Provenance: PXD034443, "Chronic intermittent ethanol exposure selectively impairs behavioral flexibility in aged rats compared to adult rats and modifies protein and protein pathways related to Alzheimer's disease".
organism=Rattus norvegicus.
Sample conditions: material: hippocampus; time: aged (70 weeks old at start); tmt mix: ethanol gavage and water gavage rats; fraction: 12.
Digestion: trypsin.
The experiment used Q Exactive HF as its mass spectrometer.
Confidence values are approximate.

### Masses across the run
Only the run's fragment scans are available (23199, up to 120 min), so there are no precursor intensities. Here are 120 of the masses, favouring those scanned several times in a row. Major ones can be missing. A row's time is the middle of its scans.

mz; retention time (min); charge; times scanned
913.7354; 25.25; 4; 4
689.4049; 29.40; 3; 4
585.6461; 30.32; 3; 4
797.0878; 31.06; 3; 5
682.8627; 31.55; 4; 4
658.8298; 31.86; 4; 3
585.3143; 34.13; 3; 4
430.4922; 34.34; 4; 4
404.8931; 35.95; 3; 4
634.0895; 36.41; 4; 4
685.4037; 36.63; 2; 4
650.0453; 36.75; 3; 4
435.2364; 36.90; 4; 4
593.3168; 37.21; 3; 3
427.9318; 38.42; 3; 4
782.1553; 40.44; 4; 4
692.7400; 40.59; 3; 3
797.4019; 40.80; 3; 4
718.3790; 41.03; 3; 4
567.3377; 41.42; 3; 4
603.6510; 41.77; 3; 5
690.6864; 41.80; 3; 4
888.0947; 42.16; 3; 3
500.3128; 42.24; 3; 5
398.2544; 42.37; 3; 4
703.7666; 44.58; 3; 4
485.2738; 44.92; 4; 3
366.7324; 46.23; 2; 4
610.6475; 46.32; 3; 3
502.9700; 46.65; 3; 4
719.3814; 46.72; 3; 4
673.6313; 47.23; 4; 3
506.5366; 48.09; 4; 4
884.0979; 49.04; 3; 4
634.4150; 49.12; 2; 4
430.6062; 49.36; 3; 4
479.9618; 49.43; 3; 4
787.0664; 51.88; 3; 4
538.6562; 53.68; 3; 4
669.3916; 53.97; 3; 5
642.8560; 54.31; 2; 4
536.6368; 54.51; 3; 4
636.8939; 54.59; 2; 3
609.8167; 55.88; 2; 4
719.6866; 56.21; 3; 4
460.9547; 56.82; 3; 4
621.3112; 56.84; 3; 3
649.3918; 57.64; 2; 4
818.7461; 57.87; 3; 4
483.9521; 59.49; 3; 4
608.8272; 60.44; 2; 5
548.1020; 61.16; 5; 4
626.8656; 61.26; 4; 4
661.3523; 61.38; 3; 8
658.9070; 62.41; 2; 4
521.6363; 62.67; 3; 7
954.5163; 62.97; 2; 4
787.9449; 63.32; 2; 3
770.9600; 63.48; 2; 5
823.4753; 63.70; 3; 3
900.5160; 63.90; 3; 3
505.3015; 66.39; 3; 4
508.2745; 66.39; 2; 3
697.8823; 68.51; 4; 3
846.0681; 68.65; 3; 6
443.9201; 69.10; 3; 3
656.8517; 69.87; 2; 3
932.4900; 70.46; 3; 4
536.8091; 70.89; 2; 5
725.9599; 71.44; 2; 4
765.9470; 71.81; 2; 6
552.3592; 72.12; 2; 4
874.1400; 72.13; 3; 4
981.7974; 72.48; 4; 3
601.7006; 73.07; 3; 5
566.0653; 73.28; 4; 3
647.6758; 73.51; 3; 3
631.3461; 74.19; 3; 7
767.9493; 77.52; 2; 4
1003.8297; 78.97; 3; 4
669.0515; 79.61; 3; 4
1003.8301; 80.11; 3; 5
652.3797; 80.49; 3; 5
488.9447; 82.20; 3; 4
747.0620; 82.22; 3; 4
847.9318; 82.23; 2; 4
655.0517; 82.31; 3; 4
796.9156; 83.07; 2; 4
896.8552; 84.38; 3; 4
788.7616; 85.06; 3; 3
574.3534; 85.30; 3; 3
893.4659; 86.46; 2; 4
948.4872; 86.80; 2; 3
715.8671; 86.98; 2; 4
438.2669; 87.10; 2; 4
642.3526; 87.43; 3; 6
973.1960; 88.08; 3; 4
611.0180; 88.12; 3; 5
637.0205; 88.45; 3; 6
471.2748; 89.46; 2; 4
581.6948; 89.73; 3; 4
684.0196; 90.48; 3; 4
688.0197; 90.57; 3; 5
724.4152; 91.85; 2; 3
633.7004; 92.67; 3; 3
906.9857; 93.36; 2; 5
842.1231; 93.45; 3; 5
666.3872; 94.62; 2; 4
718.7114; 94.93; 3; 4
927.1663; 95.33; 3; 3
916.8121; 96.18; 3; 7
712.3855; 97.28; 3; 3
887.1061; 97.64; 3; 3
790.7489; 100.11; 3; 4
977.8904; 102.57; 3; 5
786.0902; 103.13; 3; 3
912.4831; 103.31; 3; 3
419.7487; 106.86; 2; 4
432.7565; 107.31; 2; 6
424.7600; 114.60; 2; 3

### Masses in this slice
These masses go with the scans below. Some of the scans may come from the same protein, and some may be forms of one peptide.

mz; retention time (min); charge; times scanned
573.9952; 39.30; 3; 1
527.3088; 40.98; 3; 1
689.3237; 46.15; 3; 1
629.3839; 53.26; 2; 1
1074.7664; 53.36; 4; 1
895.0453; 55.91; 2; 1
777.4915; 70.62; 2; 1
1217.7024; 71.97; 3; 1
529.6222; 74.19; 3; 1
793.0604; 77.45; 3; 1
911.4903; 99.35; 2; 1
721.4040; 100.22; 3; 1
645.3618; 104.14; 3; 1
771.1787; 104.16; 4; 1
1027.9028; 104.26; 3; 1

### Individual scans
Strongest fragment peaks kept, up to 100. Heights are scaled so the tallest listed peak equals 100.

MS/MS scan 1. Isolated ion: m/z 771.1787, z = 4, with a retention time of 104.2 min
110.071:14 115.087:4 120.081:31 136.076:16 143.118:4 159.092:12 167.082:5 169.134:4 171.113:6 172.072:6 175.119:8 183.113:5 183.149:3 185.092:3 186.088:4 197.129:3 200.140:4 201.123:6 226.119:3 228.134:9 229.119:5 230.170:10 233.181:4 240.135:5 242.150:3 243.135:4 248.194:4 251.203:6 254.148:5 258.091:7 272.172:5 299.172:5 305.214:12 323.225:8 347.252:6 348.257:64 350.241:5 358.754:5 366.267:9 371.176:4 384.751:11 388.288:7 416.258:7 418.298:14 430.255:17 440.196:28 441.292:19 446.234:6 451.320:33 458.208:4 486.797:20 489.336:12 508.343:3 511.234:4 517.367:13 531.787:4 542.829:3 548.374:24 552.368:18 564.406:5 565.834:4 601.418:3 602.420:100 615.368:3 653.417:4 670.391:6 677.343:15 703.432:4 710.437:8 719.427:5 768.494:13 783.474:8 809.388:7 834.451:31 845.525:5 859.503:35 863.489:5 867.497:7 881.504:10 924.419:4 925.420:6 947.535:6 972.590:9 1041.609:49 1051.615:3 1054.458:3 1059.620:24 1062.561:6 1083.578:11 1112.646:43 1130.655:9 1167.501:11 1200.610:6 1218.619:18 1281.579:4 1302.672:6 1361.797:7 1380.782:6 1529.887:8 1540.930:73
Proposed peptide: (+304.21)-LVSDDLDSSLANLVGNLGIGNGTTK(+304.21) (confidence 99%)
Peaks accounted for: whole tag (305.214) | b1 (418.298) | y1 (451.320) | b2 (517.367) | y2 (552.368) | y3 (653.417) | y4 (710.437) | b4 (719.427) | b5 (834.451) | y6-H2O (863.489) | y6 (881.504) | b6 (947.535) | y8 (1051.615) | b7 (1062.561) | b9-H2O (1218.619) | y13-H2O (1529.887)

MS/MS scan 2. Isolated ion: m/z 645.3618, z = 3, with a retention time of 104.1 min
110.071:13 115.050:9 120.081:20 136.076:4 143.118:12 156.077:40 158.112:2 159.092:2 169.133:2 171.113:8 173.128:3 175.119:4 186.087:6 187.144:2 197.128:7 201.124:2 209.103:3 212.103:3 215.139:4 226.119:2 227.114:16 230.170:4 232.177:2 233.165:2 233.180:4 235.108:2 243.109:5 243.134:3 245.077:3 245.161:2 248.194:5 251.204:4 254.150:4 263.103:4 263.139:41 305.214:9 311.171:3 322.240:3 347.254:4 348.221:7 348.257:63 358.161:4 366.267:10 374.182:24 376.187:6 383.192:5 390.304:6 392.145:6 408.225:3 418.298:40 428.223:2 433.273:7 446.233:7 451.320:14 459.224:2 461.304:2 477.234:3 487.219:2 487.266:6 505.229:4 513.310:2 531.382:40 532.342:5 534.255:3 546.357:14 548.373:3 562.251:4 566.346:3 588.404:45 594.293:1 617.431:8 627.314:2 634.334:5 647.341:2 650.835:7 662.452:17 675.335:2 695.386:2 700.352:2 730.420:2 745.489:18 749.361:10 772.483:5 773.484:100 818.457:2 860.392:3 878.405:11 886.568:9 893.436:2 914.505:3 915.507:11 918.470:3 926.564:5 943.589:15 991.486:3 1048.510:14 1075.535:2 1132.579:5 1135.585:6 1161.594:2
Proposed peptide: (+304.21)-LLGGQIGLEDFIFAH (confidence 90%); (+304.21)-LLGGQLGLEDFIFAH (confidence 10%)
These differ only by I and L, which have the same mass.
Peaks accounted for, taking the likeliest candidate: Imm-H (110.071) | GG internal (115.050) | Imm-F (120.081) | LG-CO internal (143.118) | y1 (156.077) | LG internal (171.113) | GQ internal (186.087) | y2-H2O (209.103) | LE-CO internal (215.139) | y2 (227.114) | DF-CO internal (235.108) | GGQ internal (243.109) | LE internal (243.134) | ED internal (245.077) | DF internal (263.103) | whole tag (305.214) | LED internal (358.161) | y3 (374.182) | DFI internal (376.187) | a1 (390.304) | EDF internal (392.145) | FIF internal (408.225) | b1 (418.298) | y4 (487.266) | LEDF internal (505.229) | b2 (531.382) | b3 (588.404) | y5 (634.334) | a5 (745.489) | y6 (749.361) | b5 (773.484) | y7-H2O (860.392) | y7 (878.405) | b6 (886.568) | b7-NH3 (926.564) | b7 (943.589) | y8 (991.486) | y9 (1048.510) | y10 (1161.594)

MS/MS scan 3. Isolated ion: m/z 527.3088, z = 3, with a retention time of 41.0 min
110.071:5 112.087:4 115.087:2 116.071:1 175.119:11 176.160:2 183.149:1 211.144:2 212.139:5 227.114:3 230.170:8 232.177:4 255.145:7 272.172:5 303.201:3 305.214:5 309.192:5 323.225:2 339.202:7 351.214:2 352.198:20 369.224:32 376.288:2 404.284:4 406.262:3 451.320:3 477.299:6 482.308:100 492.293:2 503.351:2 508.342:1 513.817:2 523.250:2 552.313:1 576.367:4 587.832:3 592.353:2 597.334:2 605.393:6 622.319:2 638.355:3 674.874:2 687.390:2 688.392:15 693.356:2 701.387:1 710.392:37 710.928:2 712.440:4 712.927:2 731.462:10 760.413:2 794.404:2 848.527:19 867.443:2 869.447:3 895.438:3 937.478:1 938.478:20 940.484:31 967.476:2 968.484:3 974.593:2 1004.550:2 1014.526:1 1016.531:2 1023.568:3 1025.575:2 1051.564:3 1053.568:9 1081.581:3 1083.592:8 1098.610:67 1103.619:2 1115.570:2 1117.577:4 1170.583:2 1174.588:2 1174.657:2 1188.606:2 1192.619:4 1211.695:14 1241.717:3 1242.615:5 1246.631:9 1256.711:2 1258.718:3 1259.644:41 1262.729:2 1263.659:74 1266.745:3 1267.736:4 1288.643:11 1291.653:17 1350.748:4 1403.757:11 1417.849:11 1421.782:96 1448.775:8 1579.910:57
Proposed peptide: (+304.21)-PPNARGRASPPR (confidence 25%); (+304.21)-TAVM(+15.99)IK(+304.21)DR plus a sodium ion in place of a proton (+21.982 Da), site not determined (confidence 10%); other (confidence 65%)
Different peptides fit this precursor.
Peaks accounted for, taking the likeliest candidate: Imm-R-NH3 (112.087) | y1 (175.119) | y2-NH3 (255.145) | y2 (272.172) | whole tag (305.214) | y3-H2O (351.214) | y3-NH3 (352.198) | y3 (369.224) | b9 (1211.695) | precursor (1579.910)

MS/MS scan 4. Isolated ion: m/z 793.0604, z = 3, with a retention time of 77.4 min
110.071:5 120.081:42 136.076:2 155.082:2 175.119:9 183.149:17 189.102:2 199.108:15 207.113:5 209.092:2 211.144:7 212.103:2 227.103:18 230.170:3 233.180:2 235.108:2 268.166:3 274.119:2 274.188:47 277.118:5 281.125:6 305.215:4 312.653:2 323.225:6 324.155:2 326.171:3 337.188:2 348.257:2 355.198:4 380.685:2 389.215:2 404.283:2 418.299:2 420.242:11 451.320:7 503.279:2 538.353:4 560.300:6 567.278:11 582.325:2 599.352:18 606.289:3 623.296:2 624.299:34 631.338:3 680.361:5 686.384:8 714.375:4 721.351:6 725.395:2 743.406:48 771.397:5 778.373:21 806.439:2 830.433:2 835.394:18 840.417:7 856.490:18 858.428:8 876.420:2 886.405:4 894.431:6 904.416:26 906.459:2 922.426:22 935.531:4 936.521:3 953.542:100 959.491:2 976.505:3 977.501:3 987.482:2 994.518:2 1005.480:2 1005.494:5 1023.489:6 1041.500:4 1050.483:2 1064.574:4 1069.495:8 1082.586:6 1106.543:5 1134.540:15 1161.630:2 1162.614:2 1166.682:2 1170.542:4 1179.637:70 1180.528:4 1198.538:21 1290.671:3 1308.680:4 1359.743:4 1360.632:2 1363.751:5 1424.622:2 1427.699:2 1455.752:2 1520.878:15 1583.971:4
Proposed peptide: (+304.21)-DM(+15.99)GPGGSFEPEPLGSPLDVR (confidence 99%)
Peaks accounted for: Imm-F (120.081) | GP internal (155.082) | y1 (175.119) | PL-CO internal (183.149) | EP-CO internal (199.108) | SF-CO internal (207.113) | EP-H2O internal (209.092) | PL internal (211.144) | GPG internal (212.103) | EP internal (227.103) | SF internal (235.108) | PLG internal (268.166) | y2 (274.188) | FE internal (277.118) | whole tag (305.215) | PEP internal (324.155) | PLD internal (326.171) | PLGS internal (355.198) | y3 (389.215) | b1 (420.242) | b2-CH4SO (503.279) | b3-CH4SO (560.300) | b2 (567.278) | y5-NH3 (582.325) | y5 (599.352) | b3-H2O (606.289) | b3 (624.299) | y6 (686.384) | b5-CH4SO (714.375) | b4 (721.351) | y7-H2O (725.395) | y7 (743.406) | b6-CH4SO (771.397) | b5 (778.373) | b6 (835.394) | y8 (856.490) | b7-CH4SO (858.428) | a7 (894.431) | b7-H2O (904.416) | b7 (922.426) | y9-H2O (935.531) | y9-NH3 (936.521) | y9 (953.542) | b8-CH4SO (1005.494) | a8 (1041.500) | y10-H2O (1064.574) | b8 (1069.495) | y10 (1082.586) | b9-CH4SO (1134.540) | y11-H2O (1161.630) | y11-NH3 (1162.614) | a9 (1170.542) | y11 (1179.637) | b9-H2O (1180.528) | b9 (1198.538) | y12-H2O (1290.671) | y12 (1308.680) | b11-CH4SO (1360.632) | b11 (1424.622) | y13 (1455.752)

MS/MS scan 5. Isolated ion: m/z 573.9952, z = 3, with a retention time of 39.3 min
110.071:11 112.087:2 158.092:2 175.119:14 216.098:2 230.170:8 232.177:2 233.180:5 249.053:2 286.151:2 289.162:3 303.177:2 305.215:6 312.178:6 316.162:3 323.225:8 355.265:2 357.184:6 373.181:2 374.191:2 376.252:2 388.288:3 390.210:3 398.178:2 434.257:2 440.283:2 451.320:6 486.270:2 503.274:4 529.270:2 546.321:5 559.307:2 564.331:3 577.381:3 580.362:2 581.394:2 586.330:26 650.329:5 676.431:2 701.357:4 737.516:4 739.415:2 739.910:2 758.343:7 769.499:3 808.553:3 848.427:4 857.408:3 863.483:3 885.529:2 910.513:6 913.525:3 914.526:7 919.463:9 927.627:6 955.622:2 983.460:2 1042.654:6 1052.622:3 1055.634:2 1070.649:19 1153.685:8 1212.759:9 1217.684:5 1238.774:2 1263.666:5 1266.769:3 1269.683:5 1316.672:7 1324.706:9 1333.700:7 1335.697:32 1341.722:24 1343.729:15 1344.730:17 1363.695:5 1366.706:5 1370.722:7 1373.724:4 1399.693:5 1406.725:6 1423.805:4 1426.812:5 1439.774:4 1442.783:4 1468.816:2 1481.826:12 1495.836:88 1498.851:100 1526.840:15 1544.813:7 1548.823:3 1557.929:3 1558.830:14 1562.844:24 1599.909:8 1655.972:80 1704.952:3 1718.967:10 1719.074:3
Proposed peptide: (+304.21)-K(+304.21)AFDM(+15.99)ISQR (confidence 90%)
Peaks accounted for: Imm-R-NH3 (112.087) | y1-NH3 (158.092) | y1 (175.119) | y2-NH3 (286.151) | y2 (303.177) | whole tag (305.215) | y3-NH3 (373.181) | y3 (390.210) | y4-NH3 (486.270) | y5-CH4SO (586.330) | y5 (650.329) | y6-CH4SO (701.357) | b1 (737.516) | b2 (808.553) | y7-CH4SO (848.427) | y8-CH4SO (919.463) | a3 (927.627) | b3 (955.622) | y8 (983.460) | a4 (1042.654) | b4 (1070.649) | b5-CH4SO (1153.685) | b5 (1217.684) | b6-CH4SO (1266.769)

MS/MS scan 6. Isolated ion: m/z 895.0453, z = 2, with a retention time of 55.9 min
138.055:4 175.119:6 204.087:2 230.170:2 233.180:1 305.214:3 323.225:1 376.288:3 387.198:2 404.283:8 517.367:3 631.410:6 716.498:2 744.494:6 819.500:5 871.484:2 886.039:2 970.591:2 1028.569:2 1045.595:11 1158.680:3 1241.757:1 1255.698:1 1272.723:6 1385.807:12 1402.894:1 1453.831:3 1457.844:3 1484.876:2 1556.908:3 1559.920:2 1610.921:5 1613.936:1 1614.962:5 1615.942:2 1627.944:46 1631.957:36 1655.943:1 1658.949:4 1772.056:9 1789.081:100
Proposed peptide: (+304.21)-VLNLPEK(+304.21)PDR (confidence 99%)
Peaks accounted for: y1 (175.119) | whole tag (305.214) | a1 (376.288) | y3 (387.198) | b1 (404.283) | b2 (517.367) | b3 (631.410) | a4 (716.498) | b4 (744.494) | y4 (819.500) | PEK(+304.21)PD internal (871.484) | precursor-H2O++ (886.039) | b6 (970.591) | y6-NH3 (1028.569) | y6 (1045.595) | y7 (1158.680) | y8-NH3 (1255.698) | y8 (1272.723) | y9 (1385.807) | b7 (1402.894) | b9 (1614.962) | precursor (1789.081)

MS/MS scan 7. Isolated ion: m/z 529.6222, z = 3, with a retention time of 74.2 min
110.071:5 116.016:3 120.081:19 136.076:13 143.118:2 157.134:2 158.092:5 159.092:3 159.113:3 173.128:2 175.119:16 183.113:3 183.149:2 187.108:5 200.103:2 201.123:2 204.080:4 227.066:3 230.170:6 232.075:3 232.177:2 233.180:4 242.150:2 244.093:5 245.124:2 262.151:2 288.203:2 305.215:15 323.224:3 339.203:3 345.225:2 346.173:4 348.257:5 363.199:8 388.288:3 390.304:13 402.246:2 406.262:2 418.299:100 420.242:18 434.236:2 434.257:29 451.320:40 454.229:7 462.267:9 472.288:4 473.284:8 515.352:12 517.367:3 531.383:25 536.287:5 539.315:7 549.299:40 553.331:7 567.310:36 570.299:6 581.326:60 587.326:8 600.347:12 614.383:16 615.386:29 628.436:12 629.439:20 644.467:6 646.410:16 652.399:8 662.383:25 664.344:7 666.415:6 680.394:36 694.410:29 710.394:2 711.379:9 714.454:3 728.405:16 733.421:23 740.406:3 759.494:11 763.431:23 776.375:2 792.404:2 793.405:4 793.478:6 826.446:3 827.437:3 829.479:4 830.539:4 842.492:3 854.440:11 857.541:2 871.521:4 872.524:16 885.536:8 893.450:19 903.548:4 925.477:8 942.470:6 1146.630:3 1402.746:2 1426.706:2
Proposed peptide: (+304.21)-EFIC(+57.02)ALSVTSR (confidence 99%)
Peaks accounted for: Imm-F (120.081) | y1-NH3 (158.092) | y1 (175.119) | y2-NH3 (245.124) | y2 (262.151) | whole tag (305.215) | y3-NH3 (346.173) | y3 (363.199) | a1 (406.262) | b1 (434.257) | y4 (462.267) | y5 (549.299) | a2 (553.331) | b2 (581.326) | y6 (662.383) | a3 (666.415) | b3 (694.410) | y7 (733.421) | a4 (826.446) | b4 (854.440) | y8 (893.450) | b5 (925.477)

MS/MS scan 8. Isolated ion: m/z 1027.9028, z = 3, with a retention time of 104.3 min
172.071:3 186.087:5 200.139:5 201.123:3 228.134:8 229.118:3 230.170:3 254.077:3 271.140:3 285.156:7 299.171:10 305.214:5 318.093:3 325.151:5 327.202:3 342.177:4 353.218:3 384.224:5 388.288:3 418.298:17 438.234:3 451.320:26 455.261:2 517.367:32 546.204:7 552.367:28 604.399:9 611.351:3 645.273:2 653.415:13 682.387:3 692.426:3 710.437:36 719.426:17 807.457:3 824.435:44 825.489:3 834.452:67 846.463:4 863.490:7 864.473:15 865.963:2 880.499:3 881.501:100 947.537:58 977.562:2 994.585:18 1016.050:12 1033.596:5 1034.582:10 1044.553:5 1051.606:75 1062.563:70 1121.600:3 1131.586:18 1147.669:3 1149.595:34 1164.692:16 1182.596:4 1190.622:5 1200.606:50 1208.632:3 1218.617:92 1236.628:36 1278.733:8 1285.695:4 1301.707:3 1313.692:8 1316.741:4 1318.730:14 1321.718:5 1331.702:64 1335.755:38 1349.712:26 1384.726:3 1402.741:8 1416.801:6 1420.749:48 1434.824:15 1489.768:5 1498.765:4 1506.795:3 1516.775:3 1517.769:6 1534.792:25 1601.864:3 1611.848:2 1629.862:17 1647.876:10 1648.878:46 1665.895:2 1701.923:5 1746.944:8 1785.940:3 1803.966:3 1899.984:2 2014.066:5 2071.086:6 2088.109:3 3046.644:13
The same neutral mass as scan 1, at another charge and at about the same time. Shared peaks include that scan's b6, b7, y1, y2, y3, y4, y6 and y8.
Proposed peptide: (+304.21)-LVSDDLDSSLANLVGNLGIGNGTTK(+304.21) (confidence 99%)
Peaks accounted for: GN internal (172.071) | AN internal (186.087) | NL-CO internal (200.139) | SL internal (201.123) | NL internal (228.134) | DL internal (229.118) | VGN internal (271.140) | GNL internal (285.156) | LAN internal (299.171) | whole tag (305.214) | SDD internal (318.093) | NLV internal (327.202) | GNLG internal (342.177) | NLVG internal (384.224) | b1 (418.298) | y1 (451.320) | b2 (517.367) | y2 (552.367) | b3 (604.399) | y3 (653.415) | y4-H2O (692.426) | y4 (710.437) | b4 (719.426) | y5-NH3 (807.457) | b5 (834.452) | y6-H2O (863.490) | y6-NH3 (864.473) | y6 (881.501) | b6 (947.537) | y7-NH3 (977.562) | y7 (994.585) | y8-H2O (1033.596) | y8-NH3 (1034.582) | b7-H2O (1044.553) | y8 (1051.606) | b7 (1062.563) | a8 (1121.600) | b8-H2O (1131.586) | y9-NH3 (1147.669) | b8 (1149.595) | y9 (1164.692) | a9 (1208.632) | b9-H2O (1218.617) | b9 (1236.628) | y10 (1278.733) | y11-NH3 (1318.730) | a10 (1321.718) | b10-H2O (1331.702) | y11 (1335.755) | b10 (1349.712) | b11-H2O (1402.741) | y12-H2O (1416.801) | b11 (1420.749) | y12 (1434.824) | a12 (1506.795) | b12-H2O (1516.775) | b12-NH3 (1517.769) | b12 (1534.792) | b13-H2O (1629.862) | b13 (1647.876) | b14 (1746.944) | b15-H2O (1785.940) | b15 (1803.966) | b16-H2O (1899.984) | b17-NH3 (2014.066) | b18-NH3 (2071.086) | b18 (2088.109)

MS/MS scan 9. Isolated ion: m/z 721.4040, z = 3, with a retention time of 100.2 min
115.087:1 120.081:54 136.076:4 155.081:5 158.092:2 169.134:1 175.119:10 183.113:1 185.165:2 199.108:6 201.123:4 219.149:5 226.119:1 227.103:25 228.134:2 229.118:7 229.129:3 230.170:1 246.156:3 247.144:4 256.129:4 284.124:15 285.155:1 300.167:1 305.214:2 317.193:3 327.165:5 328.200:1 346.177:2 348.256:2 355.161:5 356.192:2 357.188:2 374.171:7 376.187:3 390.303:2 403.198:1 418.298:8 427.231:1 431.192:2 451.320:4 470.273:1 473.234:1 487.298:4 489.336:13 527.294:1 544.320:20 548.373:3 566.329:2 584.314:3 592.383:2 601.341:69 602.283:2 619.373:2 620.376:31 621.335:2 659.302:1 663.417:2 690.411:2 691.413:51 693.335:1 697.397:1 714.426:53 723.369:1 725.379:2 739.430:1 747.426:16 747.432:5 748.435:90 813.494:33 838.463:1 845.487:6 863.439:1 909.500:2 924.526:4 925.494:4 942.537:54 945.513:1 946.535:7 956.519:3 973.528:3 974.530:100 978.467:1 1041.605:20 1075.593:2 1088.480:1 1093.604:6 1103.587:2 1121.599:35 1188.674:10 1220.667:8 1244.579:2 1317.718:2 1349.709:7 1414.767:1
Proposed peptide: (+304.21)-LAMAGPEFVEVIGGLGAAR (confidence 99%)
Peaks accounted for: Imm-F (120.081) | GP internal (155.081) | y1-NH3 (158.092) | y1 (175.119) | PE-CO internal (199.108) | VE-CO internal (201.123) | FV-CO internal (219.149) | AGP internal (226.119) | PE internal (227.103) | IGG internal (228.134) | VE internal (229.118) | y2-NH3 (229.129) | y2 (246.156) | FV internal (247.144) | GPE internal (284.124) | GGLG internal (285.155) | y3-NH3 (300.167) | whole tag (305.214) | y3 (317.193) | AGPE internal (355.161) | y4-NH3 (357.188) | PEF internal (374.171) | EFV internal (376.187) | a1 (390.303) | b1 (418.298) | GPEF internal (431.192) | y5-NH3 (470.273) | y5 (487.298) | b2 (489.336) | y6-NH3 (527.294) | y6 (544.320) | y7-NH3 (584.314) | a3 (592.383) | y7 (601.341) | PEFVE internal (602.283) | b3 (620.376) | a4 (663.417) | b4 (691.413) | y8-NH3 (697.397) | y8 (714.426) | b5 (748.435) | y9 (813.494) | b6 (845.487) | y10-H2O (924.526) | y10 (942.537) | a7 (946.535) | b7-H2O (956.519) | b7 (974.530) | y11 (1041.605) | a8 (1093.604) | b8-H2O (1103.587) | b8 (1121.599) | y12 (1188.674) | b9 (1220.667) | y13 (1317.718) | b10 (1349.709) | y14 (1414.767)

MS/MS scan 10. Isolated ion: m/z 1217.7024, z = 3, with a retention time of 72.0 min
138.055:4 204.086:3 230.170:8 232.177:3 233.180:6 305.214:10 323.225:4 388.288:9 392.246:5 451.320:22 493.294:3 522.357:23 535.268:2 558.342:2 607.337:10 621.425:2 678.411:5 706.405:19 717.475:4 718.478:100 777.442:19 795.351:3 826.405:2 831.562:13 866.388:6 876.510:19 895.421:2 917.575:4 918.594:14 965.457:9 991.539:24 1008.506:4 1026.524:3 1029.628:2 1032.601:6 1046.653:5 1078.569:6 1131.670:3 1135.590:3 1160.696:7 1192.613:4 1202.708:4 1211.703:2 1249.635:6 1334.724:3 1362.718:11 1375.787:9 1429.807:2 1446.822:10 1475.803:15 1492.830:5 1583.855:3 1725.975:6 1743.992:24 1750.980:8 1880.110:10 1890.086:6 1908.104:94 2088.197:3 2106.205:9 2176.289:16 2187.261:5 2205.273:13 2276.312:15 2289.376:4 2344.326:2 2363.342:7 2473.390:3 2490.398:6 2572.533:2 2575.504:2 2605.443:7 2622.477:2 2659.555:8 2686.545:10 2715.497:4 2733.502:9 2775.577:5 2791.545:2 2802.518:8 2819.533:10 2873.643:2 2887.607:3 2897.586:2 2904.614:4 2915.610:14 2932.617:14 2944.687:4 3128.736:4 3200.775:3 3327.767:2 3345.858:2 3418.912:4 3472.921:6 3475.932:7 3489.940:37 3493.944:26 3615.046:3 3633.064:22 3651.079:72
Proposed peptide: (+304.21)-STNVAVDSGGGLLK(+304.21)PTVASQNQSLPVAK(+304.21) (confidence 99%)
Peaks accounted for: whole tag (305.214) | b1 (392.246) | y1 (451.320) | b2 (493.294) | y2 (522.357) | b3 (607.337) | y3 (621.425) | a4 (678.411) | b4 (706.405) | y4 (718.478) | b5 (777.442) | y5 (831.562) | b6 (876.510) | y6 (918.594) | b7 (991.539) | y7-NH3 (1029.628) | y7 (1046.653) | b8 (1078.569) | b9 (1135.590) | y8 (1160.696) | b10 (1192.613) | precursor-H2O+++ (1211.703) | b11 (1249.635) | a12 (1334.724) | b12 (1362.718) | y10 (1375.787) | y11-NH3 (1429.807) | y11 (1446.822) | b13 (1475.803) | y14-H2O (1725.975) | y14 (1743.992) | a14 (1880.110) | b14-H2O (1890.086) | b14 (1908.104) | b16-H2O (2088.197) | b16 (2106.205) | y15 (2176.289) | b17-H2O (2187.261) | b17 (2205.273) | b18 (2276.312) | y16 (2289.376) | b19 (2363.342) | b20-H2O (2473.390) | b21 (2605.443) | b22-H2O (2715.497) | b22 (2733.502) | y22 (2775.577) | b23-H2O (2802.518) | b24-H2O (2915.610) | b27 (3200.775) | precursor (3651.079)

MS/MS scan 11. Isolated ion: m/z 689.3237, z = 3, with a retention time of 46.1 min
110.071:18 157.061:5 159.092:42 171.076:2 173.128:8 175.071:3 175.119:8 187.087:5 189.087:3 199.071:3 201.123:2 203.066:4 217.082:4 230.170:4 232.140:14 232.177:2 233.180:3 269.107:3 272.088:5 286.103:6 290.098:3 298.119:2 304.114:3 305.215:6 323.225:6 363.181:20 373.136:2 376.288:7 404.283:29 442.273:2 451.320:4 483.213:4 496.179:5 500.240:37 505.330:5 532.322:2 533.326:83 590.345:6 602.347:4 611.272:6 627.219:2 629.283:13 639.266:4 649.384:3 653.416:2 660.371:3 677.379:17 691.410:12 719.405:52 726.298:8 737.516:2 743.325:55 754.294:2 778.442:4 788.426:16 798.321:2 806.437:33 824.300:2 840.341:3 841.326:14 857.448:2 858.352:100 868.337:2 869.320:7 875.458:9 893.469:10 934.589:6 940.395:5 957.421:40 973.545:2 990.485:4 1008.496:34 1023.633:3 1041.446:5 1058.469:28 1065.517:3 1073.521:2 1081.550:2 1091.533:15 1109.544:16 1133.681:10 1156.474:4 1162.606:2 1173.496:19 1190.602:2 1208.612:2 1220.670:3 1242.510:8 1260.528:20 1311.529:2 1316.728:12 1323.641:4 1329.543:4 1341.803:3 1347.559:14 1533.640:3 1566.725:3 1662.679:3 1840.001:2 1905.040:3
Proposed peptide: (+304.21)-VEWSSDTVDNEHMGR (confidence 99%)
Peaks accounted for: Imm-H (110.071) | SS-H2O internal (157.061) | Imm-W (159.092) | TV-CO internal (173.128) | SS internal (175.071) | y1 (175.119) | DT-CO internal (189.087) | DT-H2O internal (199.071) | TV internal (201.123) | SD internal (203.066) | DT internal (217.082) | y2 (232.140) | HM internal (269.107) | SSD-H2O internal (272.088) | SDT-H2O internal (286.103) | SSD internal (290.098) | SDT internal (304.114) | whole tag (305.215) | y3 (363.181) | a1 (376.288) | b1 (404.283) | y4-NH3 (483.213) | DNEH internal (496.179) | y4 (500.240) | a2 (505.330) | b2 (533.326) | y5-H2O (611.272) | y5 (629.283) | a3 (691.410) | b3 (719.405) | y6-NH3 (726.298) | y6 (743.325) | a4 (778.442) | b4-H2O (788.426) | b4 (806.437) | y7-H2O (840.341) | y7-NH3 (841.326) | y7 (858.352) | b5-H2O (875.458) | b5 (893.469) | y8-NH3 (940.395) | y8 (957.421) | b6-H2O (990.485) | b6 (1008.496) | y9-NH3 (1041.446) | y9 (1058.469) | a7 (1081.550) | b7-H2O (1091.533) | b7 (1109.544) | y10-NH3 (1156.474) | y10 (1173.496) | b8-H2O (1190.602) | b8 (1208.612) | y11-H2O (1242.510) | y11 (1260.528) | b9 (1323.641) | y12-H2O (1329.543) | y12 (1347.559) | y13 (1533.640) | b11 (1566.725) | y14 (1662.679)

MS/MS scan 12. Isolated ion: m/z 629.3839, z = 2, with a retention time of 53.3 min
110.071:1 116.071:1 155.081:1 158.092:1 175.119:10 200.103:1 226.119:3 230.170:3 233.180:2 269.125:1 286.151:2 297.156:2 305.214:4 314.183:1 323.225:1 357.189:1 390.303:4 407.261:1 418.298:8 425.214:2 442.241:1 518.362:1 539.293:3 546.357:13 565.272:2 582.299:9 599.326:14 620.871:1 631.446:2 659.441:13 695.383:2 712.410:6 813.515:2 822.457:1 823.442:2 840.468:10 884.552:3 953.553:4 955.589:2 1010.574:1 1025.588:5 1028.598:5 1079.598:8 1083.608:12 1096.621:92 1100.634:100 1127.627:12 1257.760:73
Proposed peptide: (+304.21)-LQLPGAAQR (confidence 99%)
Peaks accounted for: y1-NH3 (158.092) | y1 (175.119) | GAA internal (200.103) | PGA internal (226.119) | y2-NH3 (286.151) | PGAA internal (297.156) | whole tag (305.214) | y3-NH3 (357.189) | a1 (390.303) | b1 (418.298) | PGAAQ internal (425.214) | a2 (518.362) | b2 (546.357) | y6-NH3 (582.299) | y6 (599.326) | precursor-NH3++ (620.871) | a3 (631.446) | b3 (659.441) | y7-NH3 (695.383) | y7 (712.410) | b5 (813.515) | y8-NH3 (823.442) | y8 (840.468) | b6 (884.552) | b7 (955.589) | precursor (1257.760)

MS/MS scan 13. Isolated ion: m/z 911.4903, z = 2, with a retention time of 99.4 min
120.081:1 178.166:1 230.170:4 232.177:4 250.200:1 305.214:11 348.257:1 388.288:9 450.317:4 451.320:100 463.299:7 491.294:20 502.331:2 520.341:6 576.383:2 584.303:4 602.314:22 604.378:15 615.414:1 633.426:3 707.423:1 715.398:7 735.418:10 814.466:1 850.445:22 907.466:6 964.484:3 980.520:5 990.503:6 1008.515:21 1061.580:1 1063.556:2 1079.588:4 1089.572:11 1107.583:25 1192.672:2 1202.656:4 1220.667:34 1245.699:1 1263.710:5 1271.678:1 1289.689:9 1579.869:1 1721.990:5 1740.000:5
Proposed peptide: (+304.21)-WLMDGTVLC(+47.98)K(+304.21) (confidence 90%)
Peaks accounted for: whole tag (305.214) | y1 (451.320) | a1 (463.299) | b1 (491.294) | a2 (576.383) | y2-H2O (584.303) | y2 (602.314) | b2 (604.378) | a3 (707.423) | y3 (715.398) | b3 (735.418) | y4 (814.466) | b4 (850.445) | b5 (907.466) | a6 (980.520) | b6-H2O (990.503) | b6 (1008.515) | a7 (1079.588) | b7-H2O (1089.572) | b7 (1107.583) | a8 (1192.672) | b8-H2O (1202.656) | b8 (1220.667)

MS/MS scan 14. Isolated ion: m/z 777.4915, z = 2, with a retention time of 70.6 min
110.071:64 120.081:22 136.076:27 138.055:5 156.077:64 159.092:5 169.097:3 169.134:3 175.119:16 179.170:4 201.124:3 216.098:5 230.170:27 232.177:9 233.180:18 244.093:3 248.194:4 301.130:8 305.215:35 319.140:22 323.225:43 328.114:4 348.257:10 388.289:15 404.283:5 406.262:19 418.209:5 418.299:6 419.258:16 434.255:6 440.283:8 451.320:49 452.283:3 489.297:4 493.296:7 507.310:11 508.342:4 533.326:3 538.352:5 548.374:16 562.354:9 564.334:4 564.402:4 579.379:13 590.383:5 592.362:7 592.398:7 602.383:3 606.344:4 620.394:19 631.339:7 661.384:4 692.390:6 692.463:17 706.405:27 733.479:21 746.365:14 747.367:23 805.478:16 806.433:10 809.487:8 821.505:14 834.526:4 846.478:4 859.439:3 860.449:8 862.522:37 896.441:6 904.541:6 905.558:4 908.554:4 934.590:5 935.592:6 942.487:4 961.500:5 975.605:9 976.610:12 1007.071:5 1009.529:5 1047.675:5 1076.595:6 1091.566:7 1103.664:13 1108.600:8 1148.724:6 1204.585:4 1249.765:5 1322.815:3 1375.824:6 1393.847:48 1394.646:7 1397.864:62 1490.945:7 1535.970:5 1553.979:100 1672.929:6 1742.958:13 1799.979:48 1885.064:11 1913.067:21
Proposed peptide: (+304.21)-TTLLELQK(+304.21) (confidence 99%)
Peaks accounted for: whole tag (305.215) | b1 (406.262) | y1 (451.320) | b2-H2O (489.297) | b2 (507.310) | y2-NH3 (562.354) | y2 (579.379) | a3 (592.398) | b3-H2O (602.383) | b3 (620.394) | y3 (692.463) | b4 (733.479) | y4 (821.505) | a5 (834.526) | b5 (862.522) | y5 (934.590) | b6 (975.605) | y6 (1047.675) | b7 (1103.664) | y7 (1148.724) | precursor (1553.979)

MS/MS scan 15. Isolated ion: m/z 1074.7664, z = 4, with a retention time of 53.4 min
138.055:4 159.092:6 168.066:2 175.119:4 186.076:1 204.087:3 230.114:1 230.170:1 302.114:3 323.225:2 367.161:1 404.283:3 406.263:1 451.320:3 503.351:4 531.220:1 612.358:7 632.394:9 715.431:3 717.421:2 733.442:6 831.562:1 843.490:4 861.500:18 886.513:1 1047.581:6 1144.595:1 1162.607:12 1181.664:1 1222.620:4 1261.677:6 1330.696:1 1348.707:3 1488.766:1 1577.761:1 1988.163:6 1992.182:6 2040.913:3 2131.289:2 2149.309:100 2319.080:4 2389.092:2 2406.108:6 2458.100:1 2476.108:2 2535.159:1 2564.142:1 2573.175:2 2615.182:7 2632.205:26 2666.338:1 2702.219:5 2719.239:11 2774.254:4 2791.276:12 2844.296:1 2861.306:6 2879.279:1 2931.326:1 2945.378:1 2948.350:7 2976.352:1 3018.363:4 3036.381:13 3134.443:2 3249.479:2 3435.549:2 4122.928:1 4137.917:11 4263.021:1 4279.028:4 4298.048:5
Proposed peptide: (+304.21)-VVETQWDVSSAASPESPQEC(+57.02)ARPEEPASPEEPPSRR (confidence 99%)
Peaks accounted for: Imm-W (159.092) | y1 (175.119) | TQ internal (230.114) | WD internal (302.114) | b1 (404.283) | b2 (503.351) | TQWD internal (531.220) | y5 (612.358) | b3 (632.394) | b4-H2O (715.431) | b4 (733.442) | b5-H2O (843.490) | b5 (861.500) | b6 (1047.581) | b7-H2O (1144.595) | b7 (1162.607) | y11 (1222.620) | b8 (1261.677) | b9-H2O (1330.696) | b9 (1348.707) | b11-H2O (1488.766) | y14 (1577.761) | y20 (2319.080) | y21-NH3 (2389.092) | y21 (2406.108) | y22 (2535.159) | y23-NH3 (2615.182) | y23 (2632.205) | y24 (2719.239) | y26-NH3 (2844.296) | y26 (2861.306) | y27-NH3 (2931.326) | b24 (2945.378) | y27 (2948.350) | y28-NH3 (3018.363) | y29 (3134.443) | y30 (3249.479) | y31 (3435.549)

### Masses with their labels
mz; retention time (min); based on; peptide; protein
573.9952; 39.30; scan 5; (+304.21)-K(+304.21)AFDM(+15.99)ISQR; Gipc1
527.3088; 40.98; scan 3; (+304.21)-PPNARGRASPPR (only a guess); -
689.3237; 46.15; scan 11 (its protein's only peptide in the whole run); (+304.21)-VEWSSDTVDNEHMGR; Ppp1r11 (rests on one peptide)
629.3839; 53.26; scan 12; (+304.21)-LQLPGAAQR; Kbtbd11
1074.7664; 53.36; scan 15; (+304.21)-VVETQWDVSSAASPESPQEC(+57.02)ARPEEPASPEEPPSRR; Kbtbd11
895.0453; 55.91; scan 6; (+304.21)-VLNLPEK(+304.21)PDR; Kbtbd11
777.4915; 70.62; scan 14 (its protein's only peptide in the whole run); (+304.21)-TTLLELQK(+304.21); Usp34 (rests on one peptide)
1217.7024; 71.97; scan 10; (+304.21)-STNVAVDSGGGLLK(+304.21)PTVASQNQSLPVAK(+304.21); Picalm
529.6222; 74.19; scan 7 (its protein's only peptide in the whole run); (+304.21)-EFIC(+57.02)ALSVTSR; Hpcal4 (rests on one peptide)
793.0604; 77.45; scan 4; (+304.21)-DM(+15.99)GPGGSFEPEPLGSPLDVR; Kbtbd11
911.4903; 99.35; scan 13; (+304.21)-WLMDGTVLC(+47.98)K(+304.21); Tagln3
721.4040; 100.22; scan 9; (+304.21)-LAMAGPEFVEVIGGLGAAR; Spg7
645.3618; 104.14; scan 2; (+304.21)-LLGGQIGLEDFIFAH; Gipc1 (or a close relative)
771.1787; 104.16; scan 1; (+304.21)-LVSDDLDSSLANLVGNLGIGNGTTK(+304.21); Picalm
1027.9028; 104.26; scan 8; (+304.21)-LVSDDLDSSLANLVGNLGIGNGTTK(+304.21); Picalm

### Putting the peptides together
- Scans 1, 8 and 10: 2 peptides of Phosphatidylinositol-binding clathrin assembly protein (Picalm, O55012). These scans cover residues 490-517 and 523-547 of its 640 residues.
- Scans 2 and 5: 2 peptides of PDZ domain-containing protein GIPC1 (Gipc1, Q9Z254). These scans cover residues 112-126 and 216-224 of its 333 residues. 1 of the peptides could also come from a close relative.
- Scans 4, 6, 12 and 15: 4 peptides of Kelch repeat and BTB domain containing 11 (Kbtbd11, D4A5J1). These scans cover residues 80-115, 220-228, 592-611 and 618-627 of its 633 residues.